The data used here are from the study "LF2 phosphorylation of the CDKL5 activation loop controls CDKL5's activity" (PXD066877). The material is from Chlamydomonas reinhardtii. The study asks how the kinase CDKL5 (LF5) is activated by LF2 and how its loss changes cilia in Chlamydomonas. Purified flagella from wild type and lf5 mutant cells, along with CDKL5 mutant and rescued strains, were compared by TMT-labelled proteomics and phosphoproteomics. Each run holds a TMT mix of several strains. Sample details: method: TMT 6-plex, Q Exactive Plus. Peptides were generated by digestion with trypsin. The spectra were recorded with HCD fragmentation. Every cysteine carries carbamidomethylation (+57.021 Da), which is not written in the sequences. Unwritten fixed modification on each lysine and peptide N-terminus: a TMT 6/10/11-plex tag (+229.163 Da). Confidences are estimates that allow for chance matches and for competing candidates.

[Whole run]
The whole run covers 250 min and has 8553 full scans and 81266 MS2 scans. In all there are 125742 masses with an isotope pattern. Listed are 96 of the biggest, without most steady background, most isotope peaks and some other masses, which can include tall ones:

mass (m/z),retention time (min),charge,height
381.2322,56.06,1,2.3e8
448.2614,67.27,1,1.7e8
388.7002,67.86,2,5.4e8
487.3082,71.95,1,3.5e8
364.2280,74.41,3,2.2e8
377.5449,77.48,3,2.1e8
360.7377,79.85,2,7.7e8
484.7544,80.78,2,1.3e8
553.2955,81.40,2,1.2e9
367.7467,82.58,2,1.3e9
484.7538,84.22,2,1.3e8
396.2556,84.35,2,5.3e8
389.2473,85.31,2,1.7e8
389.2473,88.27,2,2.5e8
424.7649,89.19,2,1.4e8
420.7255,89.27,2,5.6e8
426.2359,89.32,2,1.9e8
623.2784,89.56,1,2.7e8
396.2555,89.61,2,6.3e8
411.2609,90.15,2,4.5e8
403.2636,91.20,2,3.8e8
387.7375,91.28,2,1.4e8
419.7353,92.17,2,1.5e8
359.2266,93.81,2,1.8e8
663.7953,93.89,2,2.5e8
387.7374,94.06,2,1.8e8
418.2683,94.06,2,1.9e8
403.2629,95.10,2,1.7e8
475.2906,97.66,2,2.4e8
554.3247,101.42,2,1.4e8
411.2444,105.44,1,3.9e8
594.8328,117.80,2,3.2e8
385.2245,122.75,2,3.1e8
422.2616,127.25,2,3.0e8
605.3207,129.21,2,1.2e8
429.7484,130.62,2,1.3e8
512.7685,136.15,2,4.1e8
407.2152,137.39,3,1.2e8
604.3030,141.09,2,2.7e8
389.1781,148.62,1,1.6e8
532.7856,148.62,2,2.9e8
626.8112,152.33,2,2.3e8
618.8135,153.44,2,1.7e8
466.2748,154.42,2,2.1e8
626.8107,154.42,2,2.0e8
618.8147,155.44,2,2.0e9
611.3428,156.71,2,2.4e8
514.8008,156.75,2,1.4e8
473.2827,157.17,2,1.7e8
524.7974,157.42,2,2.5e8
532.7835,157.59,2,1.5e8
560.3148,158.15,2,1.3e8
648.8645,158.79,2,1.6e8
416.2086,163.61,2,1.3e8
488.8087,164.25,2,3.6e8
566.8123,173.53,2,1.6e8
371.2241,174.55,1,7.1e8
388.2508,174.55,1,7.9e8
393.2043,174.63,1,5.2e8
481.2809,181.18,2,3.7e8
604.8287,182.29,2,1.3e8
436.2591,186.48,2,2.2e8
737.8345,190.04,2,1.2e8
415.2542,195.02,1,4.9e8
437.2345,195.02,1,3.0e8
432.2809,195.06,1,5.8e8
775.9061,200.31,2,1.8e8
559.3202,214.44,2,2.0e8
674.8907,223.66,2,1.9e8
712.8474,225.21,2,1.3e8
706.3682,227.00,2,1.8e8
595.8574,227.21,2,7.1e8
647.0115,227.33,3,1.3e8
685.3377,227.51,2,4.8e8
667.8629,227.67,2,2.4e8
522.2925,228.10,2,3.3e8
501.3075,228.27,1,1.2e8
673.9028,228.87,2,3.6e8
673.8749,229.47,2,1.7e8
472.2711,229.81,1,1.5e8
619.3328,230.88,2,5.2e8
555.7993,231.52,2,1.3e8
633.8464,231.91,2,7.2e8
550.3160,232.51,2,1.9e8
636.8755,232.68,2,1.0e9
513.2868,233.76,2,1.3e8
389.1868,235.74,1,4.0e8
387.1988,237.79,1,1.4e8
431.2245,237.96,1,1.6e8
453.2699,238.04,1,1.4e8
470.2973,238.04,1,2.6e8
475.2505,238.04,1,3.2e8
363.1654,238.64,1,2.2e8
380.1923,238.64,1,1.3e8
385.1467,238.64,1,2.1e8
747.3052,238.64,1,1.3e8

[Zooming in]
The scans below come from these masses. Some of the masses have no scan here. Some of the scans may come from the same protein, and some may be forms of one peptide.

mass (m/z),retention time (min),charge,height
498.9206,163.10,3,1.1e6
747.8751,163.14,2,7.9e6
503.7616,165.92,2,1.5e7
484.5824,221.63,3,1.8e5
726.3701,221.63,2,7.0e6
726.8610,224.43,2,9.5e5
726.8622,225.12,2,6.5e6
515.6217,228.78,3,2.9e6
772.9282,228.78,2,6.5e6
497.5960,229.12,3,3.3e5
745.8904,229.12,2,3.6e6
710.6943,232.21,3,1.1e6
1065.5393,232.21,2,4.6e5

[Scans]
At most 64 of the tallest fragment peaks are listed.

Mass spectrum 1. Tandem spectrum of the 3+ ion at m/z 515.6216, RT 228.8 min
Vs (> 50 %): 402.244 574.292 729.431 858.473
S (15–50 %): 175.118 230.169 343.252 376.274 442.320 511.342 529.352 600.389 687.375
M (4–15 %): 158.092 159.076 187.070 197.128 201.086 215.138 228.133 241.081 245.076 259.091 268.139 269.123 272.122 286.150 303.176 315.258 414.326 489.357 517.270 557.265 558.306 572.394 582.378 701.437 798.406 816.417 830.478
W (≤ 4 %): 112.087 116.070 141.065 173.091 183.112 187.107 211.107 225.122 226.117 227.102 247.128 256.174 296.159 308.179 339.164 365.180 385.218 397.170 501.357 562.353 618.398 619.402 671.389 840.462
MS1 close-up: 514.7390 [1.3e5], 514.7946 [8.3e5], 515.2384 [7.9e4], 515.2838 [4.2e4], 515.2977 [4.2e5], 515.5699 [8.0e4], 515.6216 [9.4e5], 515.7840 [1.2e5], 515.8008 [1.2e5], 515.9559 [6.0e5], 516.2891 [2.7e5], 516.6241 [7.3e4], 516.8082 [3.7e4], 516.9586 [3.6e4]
First choice: LVSAEEIGDVQR 99%
Source protein: Uncharacterized protein (CHLRE_17g705000v5, A8IPQ9)
Fragment assignments: y1 (175.118) | y2 (303.176) | y3 (402.244) | y4 (517.270) | y5 (574.292) | y6 (687.375) | y7 (816.417) | b1 (343.252) | b2 (442.320) | b3 (529.352) | b4 (600.389) | b5 (729.431) | b6 (858.473) | y1-NH3 (158.092) | y2-NH3 (286.150) | y3-NH3 (385.218) | y5-NH3 (557.265) | y7-H2O (798.406) | b3-H2O (511.342) | b4-H2O (582.378) | b6-H2O (840.462) | a1 (315.258) | a2 (414.326) | a3 (501.357) | a4 (572.394) | a5 (701.437) | a6 (830.478) | internal SA-H2O (141.065) | internal SA (159.076) | internal AE-CO (173.091) | internal VS (187.107) | internal AE (201.086) | internal VQ (228.133) | internal EE-H2O (241.081) | internal EE (259.091) | internal GDV (272.122) | R-NH3 immonium (112.087) | intact tag (230.169)

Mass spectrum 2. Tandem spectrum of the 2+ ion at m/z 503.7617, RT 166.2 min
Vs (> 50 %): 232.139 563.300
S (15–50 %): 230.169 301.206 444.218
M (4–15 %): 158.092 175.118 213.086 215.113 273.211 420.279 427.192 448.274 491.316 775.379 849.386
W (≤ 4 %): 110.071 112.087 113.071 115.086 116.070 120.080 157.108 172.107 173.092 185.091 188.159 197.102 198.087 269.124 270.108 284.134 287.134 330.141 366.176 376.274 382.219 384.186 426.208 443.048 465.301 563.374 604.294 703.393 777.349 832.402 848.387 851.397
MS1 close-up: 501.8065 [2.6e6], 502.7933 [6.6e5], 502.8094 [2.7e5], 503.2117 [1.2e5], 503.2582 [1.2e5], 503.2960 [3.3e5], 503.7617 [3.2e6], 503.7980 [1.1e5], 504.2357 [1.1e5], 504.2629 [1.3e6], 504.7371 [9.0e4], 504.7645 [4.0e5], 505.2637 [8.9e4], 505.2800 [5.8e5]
First choice: AFDPDGR 99%
Source protein: Dynein regulatory complex protein 8 (DRC8, A8J3A0)
Fragment assignments: y1 (175.118) | y2 (232.139) | y4 (444.218) | b1 (301.206) | b2 (448.274) | b3 (563.300) | b5 (775.379) | b6 (832.402) | y1-H2O (157.108) | y1-NH3 (158.092) | y2-NH3 (215.113) | y3-NH3 (330.141) | y4-H2O (426.208) | y4-NH3 (427.192) | a1 (273.211) | a2 (420.279) | internal DP-CO (185.091) | internal DP (213.086) | internal PDG (270.108) | R-NH3 immonium (112.087) | F immonium (120.080) | intact tag (230.169)

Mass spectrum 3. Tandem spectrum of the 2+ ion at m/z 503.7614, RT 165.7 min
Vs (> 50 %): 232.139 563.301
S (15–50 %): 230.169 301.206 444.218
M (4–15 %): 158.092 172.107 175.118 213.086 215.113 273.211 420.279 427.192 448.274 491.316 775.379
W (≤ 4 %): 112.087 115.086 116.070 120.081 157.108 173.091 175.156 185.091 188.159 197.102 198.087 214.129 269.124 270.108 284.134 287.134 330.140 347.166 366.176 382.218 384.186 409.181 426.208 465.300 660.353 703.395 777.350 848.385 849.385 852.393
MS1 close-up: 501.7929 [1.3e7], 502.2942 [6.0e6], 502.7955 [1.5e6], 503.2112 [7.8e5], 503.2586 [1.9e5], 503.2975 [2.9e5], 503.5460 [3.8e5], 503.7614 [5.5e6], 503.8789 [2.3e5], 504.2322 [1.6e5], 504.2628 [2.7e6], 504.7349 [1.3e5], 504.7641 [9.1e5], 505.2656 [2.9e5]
The same precursor as scan 2. The peaks in common include that scan's b1, b2, b3, b5, y1, y2 and y4.
First choice: AFDPDGR 99%
Source protein: Dynein regulatory complex protein 8 (DRC8, A8J3A0)
Fragment assignments: y1 (175.118) | y2 (232.139) | y3 (347.166) | y4 (444.218) | b1 (301.206) | b2 (448.274) | b3 (563.301) | b4 (660.353) | b5 (775.379) | y1-H2O (157.108) | y1-NH3 (158.092) | y2-H2O (214.129) | y2-NH3 (215.113) | y3-NH3 (330.140) | y4-H2O (426.208) | y4-NH3 (427.192) | a1 (273.211) | a2 (420.279) | internal DP-CO (185.091) | internal DP (213.086) | internal PDG (270.108) | R-NH3 immonium (112.087) | F immonium (120.081) | intact tag (230.169)

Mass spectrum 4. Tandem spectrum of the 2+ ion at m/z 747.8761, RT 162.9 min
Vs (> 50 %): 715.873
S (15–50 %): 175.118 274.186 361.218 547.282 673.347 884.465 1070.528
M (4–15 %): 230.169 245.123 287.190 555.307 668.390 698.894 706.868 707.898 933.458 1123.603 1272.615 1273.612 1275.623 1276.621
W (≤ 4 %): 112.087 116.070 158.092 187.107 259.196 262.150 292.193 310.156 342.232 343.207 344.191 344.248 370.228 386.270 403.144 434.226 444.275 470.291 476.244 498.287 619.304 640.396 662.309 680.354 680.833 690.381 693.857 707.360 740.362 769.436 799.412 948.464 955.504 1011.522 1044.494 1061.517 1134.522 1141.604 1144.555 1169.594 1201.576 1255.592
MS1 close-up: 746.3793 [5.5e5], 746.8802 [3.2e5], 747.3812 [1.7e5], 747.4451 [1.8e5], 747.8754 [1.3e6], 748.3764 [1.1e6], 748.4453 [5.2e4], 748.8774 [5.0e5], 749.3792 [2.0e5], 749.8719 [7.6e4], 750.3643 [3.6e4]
First choice: GM[+15.9949]QGLTDADVSR 99%
Source protein: Uncharacterized protein (CHLRE_17g705000v5, A8IPQ9)
Fragment assignments: y1 (175.118) | y2 (262.150) | y3 (361.218) | y4 (476.244) | y5 (547.282) | y6 (662.309) | y9 (933.458) | y10 (1061.517) | b1 (287.190) | b2 (434.226) | b4 (619.304) | b7 (948.464) | b9 (1134.522) | y1-NH3 (158.092) | y2-NH3 (245.123) | y3-H2O (343.207) | y3-NH3 (344.191) | y10-NH3 (1044.494) | y11-CH4SO (1144.555) | b2-CH4SO (370.228) | b3-CH4SO (498.287) | b4-CH4SO (555.307) | b5-CH4SO (668.390) | b6-CH4SO (769.436) | b7-CH4SO (884.465) | b8-CH4SO (955.504) | b9-CH4SO (1070.528) | b10-CH4SO (1169.594) | a1 (259.196) | precursor-CH4SO²⁺ (715.873) | internal TDAD (403.144) | R-NH3 immonium (112.087) | intact tag (230.169)

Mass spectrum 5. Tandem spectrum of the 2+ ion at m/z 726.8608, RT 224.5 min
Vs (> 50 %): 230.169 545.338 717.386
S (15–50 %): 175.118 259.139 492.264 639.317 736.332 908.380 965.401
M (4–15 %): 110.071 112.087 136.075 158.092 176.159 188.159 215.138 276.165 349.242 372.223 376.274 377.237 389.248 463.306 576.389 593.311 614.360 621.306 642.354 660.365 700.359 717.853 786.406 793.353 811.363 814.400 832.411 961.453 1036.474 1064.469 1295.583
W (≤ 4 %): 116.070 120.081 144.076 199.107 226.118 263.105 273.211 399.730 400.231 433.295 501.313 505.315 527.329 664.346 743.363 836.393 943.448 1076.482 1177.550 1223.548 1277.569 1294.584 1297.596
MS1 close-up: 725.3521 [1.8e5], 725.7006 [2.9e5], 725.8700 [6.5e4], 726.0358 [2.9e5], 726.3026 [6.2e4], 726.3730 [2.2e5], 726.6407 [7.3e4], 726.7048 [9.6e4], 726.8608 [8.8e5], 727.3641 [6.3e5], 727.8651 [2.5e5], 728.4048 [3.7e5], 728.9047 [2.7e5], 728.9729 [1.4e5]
First choice: FDEN[+0.9840]GDGVITR 99%
Source protein: Uncharacterized protein (CHLRE_17g705000v5, A8IPQ9)
Fragment assignments: y1 (175.118) | y2 (276.165) | y3 (389.248) | y5 (545.338) | y6 (660.365) | y7 (717.386) | y8 (832.411) | y9 (961.453) | y10 (1076.482) | b1 (377.237) | b2 (492.264) | b3 (621.306) | b4 (736.332) | b5 (793.353) | b6 (908.380) | b7 (965.401) | b8 (1064.469) | b9 (1177.550) | y1-NH3 (158.092) | y2-NH3 (259.139) | y3-NH3 (372.223) | y5-H2O (527.329) | y6-H2O (642.354) | y7-NH3 (700.359) | y8-H2O (814.400) | y9-H2O (943.448) | a1 (349.242) | a3 (593.311) | a8 (1036.474) | precursor-H2O²⁺ (717.853) | internal IT (215.138) | R-NH3 immonium (112.087) | F immonium (120.081) | intact tag (230.169)

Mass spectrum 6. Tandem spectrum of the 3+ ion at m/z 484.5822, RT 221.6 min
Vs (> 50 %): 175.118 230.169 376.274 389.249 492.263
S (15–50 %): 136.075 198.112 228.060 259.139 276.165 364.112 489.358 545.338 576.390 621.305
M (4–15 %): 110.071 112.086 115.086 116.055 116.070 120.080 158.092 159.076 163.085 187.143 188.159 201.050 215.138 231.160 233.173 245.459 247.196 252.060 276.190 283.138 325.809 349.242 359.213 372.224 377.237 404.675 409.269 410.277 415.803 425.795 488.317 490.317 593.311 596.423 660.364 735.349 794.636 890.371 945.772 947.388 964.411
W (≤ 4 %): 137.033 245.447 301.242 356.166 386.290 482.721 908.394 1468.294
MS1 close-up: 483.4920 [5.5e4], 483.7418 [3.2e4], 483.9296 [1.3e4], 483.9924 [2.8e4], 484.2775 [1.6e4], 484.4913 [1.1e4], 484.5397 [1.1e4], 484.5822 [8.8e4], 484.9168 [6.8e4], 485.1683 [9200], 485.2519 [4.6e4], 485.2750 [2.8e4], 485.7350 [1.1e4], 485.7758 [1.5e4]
Against scan 5, the neutral mass is about 0.98 Da lighter. Recurring here: scan 5's b1, b2, b3, y1, y2, y3, y5 and y6. Moved by the same mass: that scan's b4 to 735.349, b7 to 964.411.
First choice: FDENGDGVITR 99%
Source protein: Uncharacterized protein (CHLRE_17g705000v5, A8IPQ9)
Fragment assignments: y1 (175.118) | y2 (276.165) | y3 (389.249) | y4 (488.317) | y5 (545.338) | y6 (660.364) | b1 (377.237) | b2 (492.263) | b3 (621.305) | b4 (735.349) | b7 (964.411) | y1-NH3 (158.092) | y2-NH3 (259.139) | y3-NH3 (372.224) | b6-NH3 (890.371) | b7-NH3 (947.388) | a1 (349.242) | a3 (593.311) | internal IT-CO (187.143) | internal IT (215.138) | R-NH3 immonium (112.086) | F immonium (120.080) | intact tag (230.169)

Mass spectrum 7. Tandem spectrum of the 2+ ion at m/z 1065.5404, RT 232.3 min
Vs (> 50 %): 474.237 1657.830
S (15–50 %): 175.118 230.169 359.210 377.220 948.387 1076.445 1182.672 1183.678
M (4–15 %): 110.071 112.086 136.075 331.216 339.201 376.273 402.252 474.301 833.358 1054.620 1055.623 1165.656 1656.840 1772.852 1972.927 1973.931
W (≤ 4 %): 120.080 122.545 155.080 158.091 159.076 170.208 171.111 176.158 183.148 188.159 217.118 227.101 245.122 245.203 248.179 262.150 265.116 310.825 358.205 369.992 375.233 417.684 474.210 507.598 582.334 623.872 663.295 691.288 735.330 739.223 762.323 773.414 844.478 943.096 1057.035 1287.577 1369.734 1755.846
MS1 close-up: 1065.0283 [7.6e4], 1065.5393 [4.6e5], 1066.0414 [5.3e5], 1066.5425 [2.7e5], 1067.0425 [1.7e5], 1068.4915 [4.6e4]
First choice: EN[+0.9840]GCAADQPIQLEVLSR 99%
Source protein: Uncharacterized protein (CHLRE_17g705000v5, A8IPQ9)
Fragment assignments: y1 (175.118) | y2 (262.150) | y3 (375.233) | y4 (474.301) | y7 (844.478) | y9 (1054.620) | y10 (1182.672) | y15 (1656.840) | b1 (359.210) | b2 (474.237) | b4 (691.288) | b5 (762.323) | b6 (833.358) | b7 (948.387) | b8 (1076.445) | b14 (1755.846) | y1-NH3 (158.091) | y2-NH3 (245.122) | y3-NH3 (358.205) | y10-NH3 (1165.656) | a1 (331.216) | a4 (663.295) | internal QPI (339.201) | R-NH3 immonium (112.086) | intact tag (230.169) | y10+i (1183.678)

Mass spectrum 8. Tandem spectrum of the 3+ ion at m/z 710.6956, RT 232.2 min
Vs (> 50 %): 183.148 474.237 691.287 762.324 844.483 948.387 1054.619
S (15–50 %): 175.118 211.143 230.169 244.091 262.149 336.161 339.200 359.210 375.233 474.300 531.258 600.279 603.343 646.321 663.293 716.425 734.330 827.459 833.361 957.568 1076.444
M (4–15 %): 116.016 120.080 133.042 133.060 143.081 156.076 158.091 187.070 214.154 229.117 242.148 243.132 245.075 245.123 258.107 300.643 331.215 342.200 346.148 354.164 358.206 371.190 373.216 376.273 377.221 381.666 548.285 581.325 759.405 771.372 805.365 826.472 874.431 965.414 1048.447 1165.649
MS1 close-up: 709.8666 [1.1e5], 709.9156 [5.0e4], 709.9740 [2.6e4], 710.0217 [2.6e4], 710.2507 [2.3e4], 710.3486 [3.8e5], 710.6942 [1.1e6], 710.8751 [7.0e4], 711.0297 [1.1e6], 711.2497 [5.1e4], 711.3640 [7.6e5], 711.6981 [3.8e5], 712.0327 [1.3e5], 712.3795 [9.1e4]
The same neutral mass as scan 7, in a different charge state and at about the same time. Shared peaks include scan 7's b7, b8, y1, y2, y3, y4, y7 and y9.
First choice: EN[+0.9840]GCAADQPIQLEVLSR 99%
Source protein: Uncharacterized protein (CHLRE_17g705000v5, A8IPQ9)
Fragment assignments: y1 (175.118) | y2 (262.149) | y3 (375.233) | y4 (474.300) | y5 (603.343) | y6 (716.425) | y7 (844.483) | y8 (957.568) | y9 (1054.619) | b1 (359.210) | b2 (474.237) | b3 (531.258) | b4 (691.287) | b5 (762.324) | b6 (833.361) | b7 (948.387) | b8 (1076.444) | y1-NH3 (158.091) | y2-NH3 (245.123) | y3-NH3 (358.206) | y7-H2O (826.472) | y7-NH3 (827.459) | y10-NH3 (1165.649) | a1 (331.215) | a4 (663.293) | a5 (734.330) | a6 (805.365) | a8 (1048.447) | internal AA (143.081) | internal PI-CO (183.148) | internal AD (187.070) | internal PI (211.143) | internal IQ-CO (214.154) | internal EV (229.117) | internal IQ (242.148) | internal LE (243.132) | internal DQ (244.091) | internal AAD (258.107) | internal QPI (339.200) | internal LEV (342.200) | internal QLE (371.190) | internal PIQLE (581.325) | C(cam) immonium (133.042) | intact tag (230.169)

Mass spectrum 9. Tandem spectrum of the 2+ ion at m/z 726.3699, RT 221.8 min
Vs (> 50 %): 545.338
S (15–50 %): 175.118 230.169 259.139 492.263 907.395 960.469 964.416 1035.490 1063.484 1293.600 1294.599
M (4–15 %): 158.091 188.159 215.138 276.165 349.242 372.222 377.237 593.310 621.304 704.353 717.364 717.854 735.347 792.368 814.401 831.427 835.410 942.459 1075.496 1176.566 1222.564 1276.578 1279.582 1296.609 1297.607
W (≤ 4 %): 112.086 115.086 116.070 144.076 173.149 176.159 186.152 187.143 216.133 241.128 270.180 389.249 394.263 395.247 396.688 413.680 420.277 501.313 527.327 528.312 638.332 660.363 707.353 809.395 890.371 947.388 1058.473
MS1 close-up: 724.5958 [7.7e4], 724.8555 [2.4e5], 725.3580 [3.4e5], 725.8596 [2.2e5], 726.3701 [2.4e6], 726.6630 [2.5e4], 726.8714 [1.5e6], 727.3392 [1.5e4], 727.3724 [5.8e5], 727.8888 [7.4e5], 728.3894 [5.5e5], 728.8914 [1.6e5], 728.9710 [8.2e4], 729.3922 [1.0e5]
Same neutral mass as scan 6, in a different charge state and at about the same time. Shared peaks include that scan's b3, b4, b7, y1, y2, y3, y5 and y6.
First choice: FDENGDGVITR 99%
Source protein: Uncharacterized protein (CHLRE_17g705000v5, A8IPQ9)
Fragment assignments: y1 (175.118) | y2 (276.165) | y3 (389.249) | y5 (545.338) | y6 (660.363) | y8 (831.427) | y9 (960.469) | y10 (1075.496) | b1 (377.237) | b2 (492.263) | b3 (621.304) | b4 (735.347) | b5 (792.368) | b6 (907.395) | b7 (964.416) | b8 (1063.484) | b9 (1176.566) | y1-NH3 (158.091) | y2-NH3 (259.139) | y3-NH3 (372.222) | y5-H2O (527.327) | y5-NH3 (528.312) | y8-NH3 (814.401) | y9-H2O (942.459) | y10-NH3 (1058.473) | b6-NH3 (890.371) | b7-NH3 (947.388) | a1 (349.242) | a3 (593.310) | a4 (707.353) | a8 (1035.490) | precursor-H2O²⁺ (717.364) | precursor-NH3²⁺ (717.854) | internal IT-CO (187.143) | internal IT (215.138) | internal GVI (270.180) | R-NH3 immonium (112.086) | intact tag (230.169)

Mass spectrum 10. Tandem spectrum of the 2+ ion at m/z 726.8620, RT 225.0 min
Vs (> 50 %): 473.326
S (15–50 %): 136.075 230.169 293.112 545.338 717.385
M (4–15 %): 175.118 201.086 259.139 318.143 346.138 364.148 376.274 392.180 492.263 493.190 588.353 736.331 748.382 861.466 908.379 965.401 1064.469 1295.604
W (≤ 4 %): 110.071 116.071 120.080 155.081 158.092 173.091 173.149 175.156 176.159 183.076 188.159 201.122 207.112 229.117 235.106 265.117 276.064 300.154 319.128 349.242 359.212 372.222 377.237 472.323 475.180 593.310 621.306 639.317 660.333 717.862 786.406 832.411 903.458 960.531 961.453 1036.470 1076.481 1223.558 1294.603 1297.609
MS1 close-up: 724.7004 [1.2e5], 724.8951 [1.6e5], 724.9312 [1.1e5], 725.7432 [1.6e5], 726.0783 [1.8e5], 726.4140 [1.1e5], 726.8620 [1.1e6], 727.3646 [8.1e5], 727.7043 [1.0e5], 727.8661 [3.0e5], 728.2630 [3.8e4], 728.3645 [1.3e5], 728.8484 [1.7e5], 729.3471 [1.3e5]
The same precursor as scan 5. Shared peaks include scan 5's b7, b8, y1, y5, y7, y8, y9 and y10.
First choice: FDEN[+0.9840]GDGVITR 99%
Source protein: Uncharacterized protein (CHLRE_17g705000v5, A8IPQ9)
Fragment assignments: y1 (175.118) | y5 (545.338) | y7 (717.385) | y8 (832.411) | y9 (961.453) | y10 (1076.481) | b1 (377.237) | b2 (492.263) | b3 (621.306) | b4 (736.331) | b6 (908.379) | b7 (965.401) | b8 (1064.469) | y1-NH3 (158.092) | y2-NH3 (259.139) | y3-NH3 (372.222) | a1 (349.242) | a3 (593.310) | a8 (1036.470) | F immonium (120.080) | intact tag (230.169)

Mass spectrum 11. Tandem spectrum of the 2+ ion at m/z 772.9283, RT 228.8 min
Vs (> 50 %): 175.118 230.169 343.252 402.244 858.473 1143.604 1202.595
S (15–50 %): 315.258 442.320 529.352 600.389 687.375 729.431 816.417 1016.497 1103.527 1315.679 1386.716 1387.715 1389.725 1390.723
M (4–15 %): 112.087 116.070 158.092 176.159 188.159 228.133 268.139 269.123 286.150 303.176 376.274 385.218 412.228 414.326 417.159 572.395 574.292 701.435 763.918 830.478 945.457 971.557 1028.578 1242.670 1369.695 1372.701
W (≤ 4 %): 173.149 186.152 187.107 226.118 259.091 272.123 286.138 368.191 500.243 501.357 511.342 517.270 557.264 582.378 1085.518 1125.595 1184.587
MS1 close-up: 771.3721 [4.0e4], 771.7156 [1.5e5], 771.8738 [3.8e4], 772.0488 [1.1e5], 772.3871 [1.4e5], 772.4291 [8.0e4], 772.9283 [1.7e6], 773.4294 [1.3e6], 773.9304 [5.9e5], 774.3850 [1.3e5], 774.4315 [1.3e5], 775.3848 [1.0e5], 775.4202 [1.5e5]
Same neutral mass as scan 1, at another charge and at about the same time. The peaks in common include scan 1's b6, y1, y2, y3, y4, y5, y6 and y7.
First choice: LVSAEEIGDVQR 99%
Source protein: Uncharacterized protein (CHLRE_17g705000v5, A8IPQ9)
Fragment assignments: y1 (175.118) | y2 (303.176) | y3 (402.244) | y4 (517.270) | y5 (574.292) | y6 (687.375) | y7 (816.417) | y8 (945.457) | y9 (1016.497) | y10 (1103.527) | y11 (1202.595) | b1 (343.252) | b2 (442.320) | b3 (529.352) | b4 (600.389) | b5 (729.431) | b6 (858.473) | b7 (971.557) | b8 (1028.578) | b9 (1143.604) | b10 (1242.670) | y1-NH3 (158.092) | y2-NH3 (286.150) | y3-NH3 (385.218) | y4-NH3 (500.243) | y5-NH3 (557.264) | y10-H2O (1085.518) | y11-H2O (1184.587) | b3-H2O (511.342) | b4-H2O (582.378) | b9-H2O (1125.595) | a1 (315.258) | a2 (414.326) | a3 (501.357) | a4 (572.395) | a5 (701.435) | a6 (830.478) | precursor-H2O²⁺ (763.918) | internal VS (187.107) | internal VQ (228.133) | internal EE (259.091) | internal GDV (272.123) | internal IGD (286.138) | internal SAEE (417.159) | R-NH3 immonium (112.087) | intact tag (230.169)

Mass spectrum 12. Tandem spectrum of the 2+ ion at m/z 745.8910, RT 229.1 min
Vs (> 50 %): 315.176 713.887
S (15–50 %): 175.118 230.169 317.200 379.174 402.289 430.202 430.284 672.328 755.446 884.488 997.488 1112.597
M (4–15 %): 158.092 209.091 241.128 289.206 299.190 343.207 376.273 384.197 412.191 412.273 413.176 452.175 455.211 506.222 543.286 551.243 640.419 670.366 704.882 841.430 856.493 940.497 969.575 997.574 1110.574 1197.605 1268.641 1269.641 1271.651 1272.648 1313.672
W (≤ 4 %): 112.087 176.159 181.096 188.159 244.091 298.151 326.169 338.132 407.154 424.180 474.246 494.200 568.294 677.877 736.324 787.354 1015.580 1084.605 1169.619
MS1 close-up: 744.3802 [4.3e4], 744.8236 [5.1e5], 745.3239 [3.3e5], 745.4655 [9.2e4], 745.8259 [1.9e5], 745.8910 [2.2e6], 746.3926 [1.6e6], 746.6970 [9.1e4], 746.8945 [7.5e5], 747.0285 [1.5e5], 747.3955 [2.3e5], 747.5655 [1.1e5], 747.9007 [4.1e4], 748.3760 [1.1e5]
First choice: SLPLDEIN[+0.9840]GM[+15.9949]R 99%
Source protein: Uncharacterized protein (CHLRE_17g705000v5, A8IPQ9)
Fragment assignments: y1 (175.118) | y3 (379.174) | y4 (494.200) | y6 (736.324) | b1 (317.200) | b2 (430.284) | b4 (640.419) | b5 (755.446) | b6 (884.488) | b7 (997.574) | b8 (1112.597) | b9 (1169.619) | y1-NH3 (158.092) | y3-CH4SO (315.176) | y4-CH4SO (430.202) | y5-CH4SO (543.286) | y6-CH4SO (672.328) | y7-CH4SO (787.354) | y9-CH4SO (997.488) | y10-CH4SO (1110.574) | b2-H2O (412.273) | a1 (289.206) | a2 (402.289) | a6 (856.493) | a7 (969.575) | a8 (1084.605) | precursor-CH4SO²⁺ (713.887) | internal PLD (326.169) | internal PLDE (455.211) | internal PLDEI (568.294) | R-NH3 immonium (112.087) | intact tag (230.169)

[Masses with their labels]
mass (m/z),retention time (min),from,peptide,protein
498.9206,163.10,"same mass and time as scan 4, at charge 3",GM[+15.9949]QGLTDADVSR,Uncharacterized protein (A8IPQ9)
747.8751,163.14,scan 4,GM[+15.9949]QGLTDADVSR,Uncharacterized protein (A8IPQ9)
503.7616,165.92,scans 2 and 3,AFDPDGR,DRC8
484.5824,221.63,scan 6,FDENGDGVITR,Uncharacterized protein (A8IPQ9)
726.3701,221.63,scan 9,FDENGDGVITR,Uncharacterized protein (A8IPQ9)
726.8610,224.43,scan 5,FDEN[+0.9840]GDGVITR,Uncharacterized protein (A8IPQ9)
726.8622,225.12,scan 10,FDEN[+0.9840]GDGVITR,Uncharacterized protein (A8IPQ9)
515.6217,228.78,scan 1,LVSAEEIGDVQR,Uncharacterized protein (A8IPQ9)
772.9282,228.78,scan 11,LVSAEEIGDVQR,Uncharacterized protein (A8IPQ9)
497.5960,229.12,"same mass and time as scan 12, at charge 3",SLPLDEIN[+0.9840]GM[+15.9949]R,Uncharacterized protein (A8IPQ9)
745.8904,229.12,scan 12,SLPLDEIN[+0.9840]GM[+15.9949]R,Uncharacterized protein (A8IPQ9)
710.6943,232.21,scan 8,EN[+0.9840]GCAADQPIQLEVLSR,Uncharacterized protein (A8IPQ9)
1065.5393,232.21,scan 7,EN[+0.9840]GCAADQPIQLEVLSR,Uncharacterized protein (A8IPQ9)

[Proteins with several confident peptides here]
- Scans 1, 4, 5, 6, 7, 8, 9, 10, 11 and 12: 5 peptides of Uncharacterized protein (CHLRE_17g705000v5, A8IPQ9). These scans cover residues 207-218, 431-447, 468-478, 505-516 and 557-567 of its 613 residues.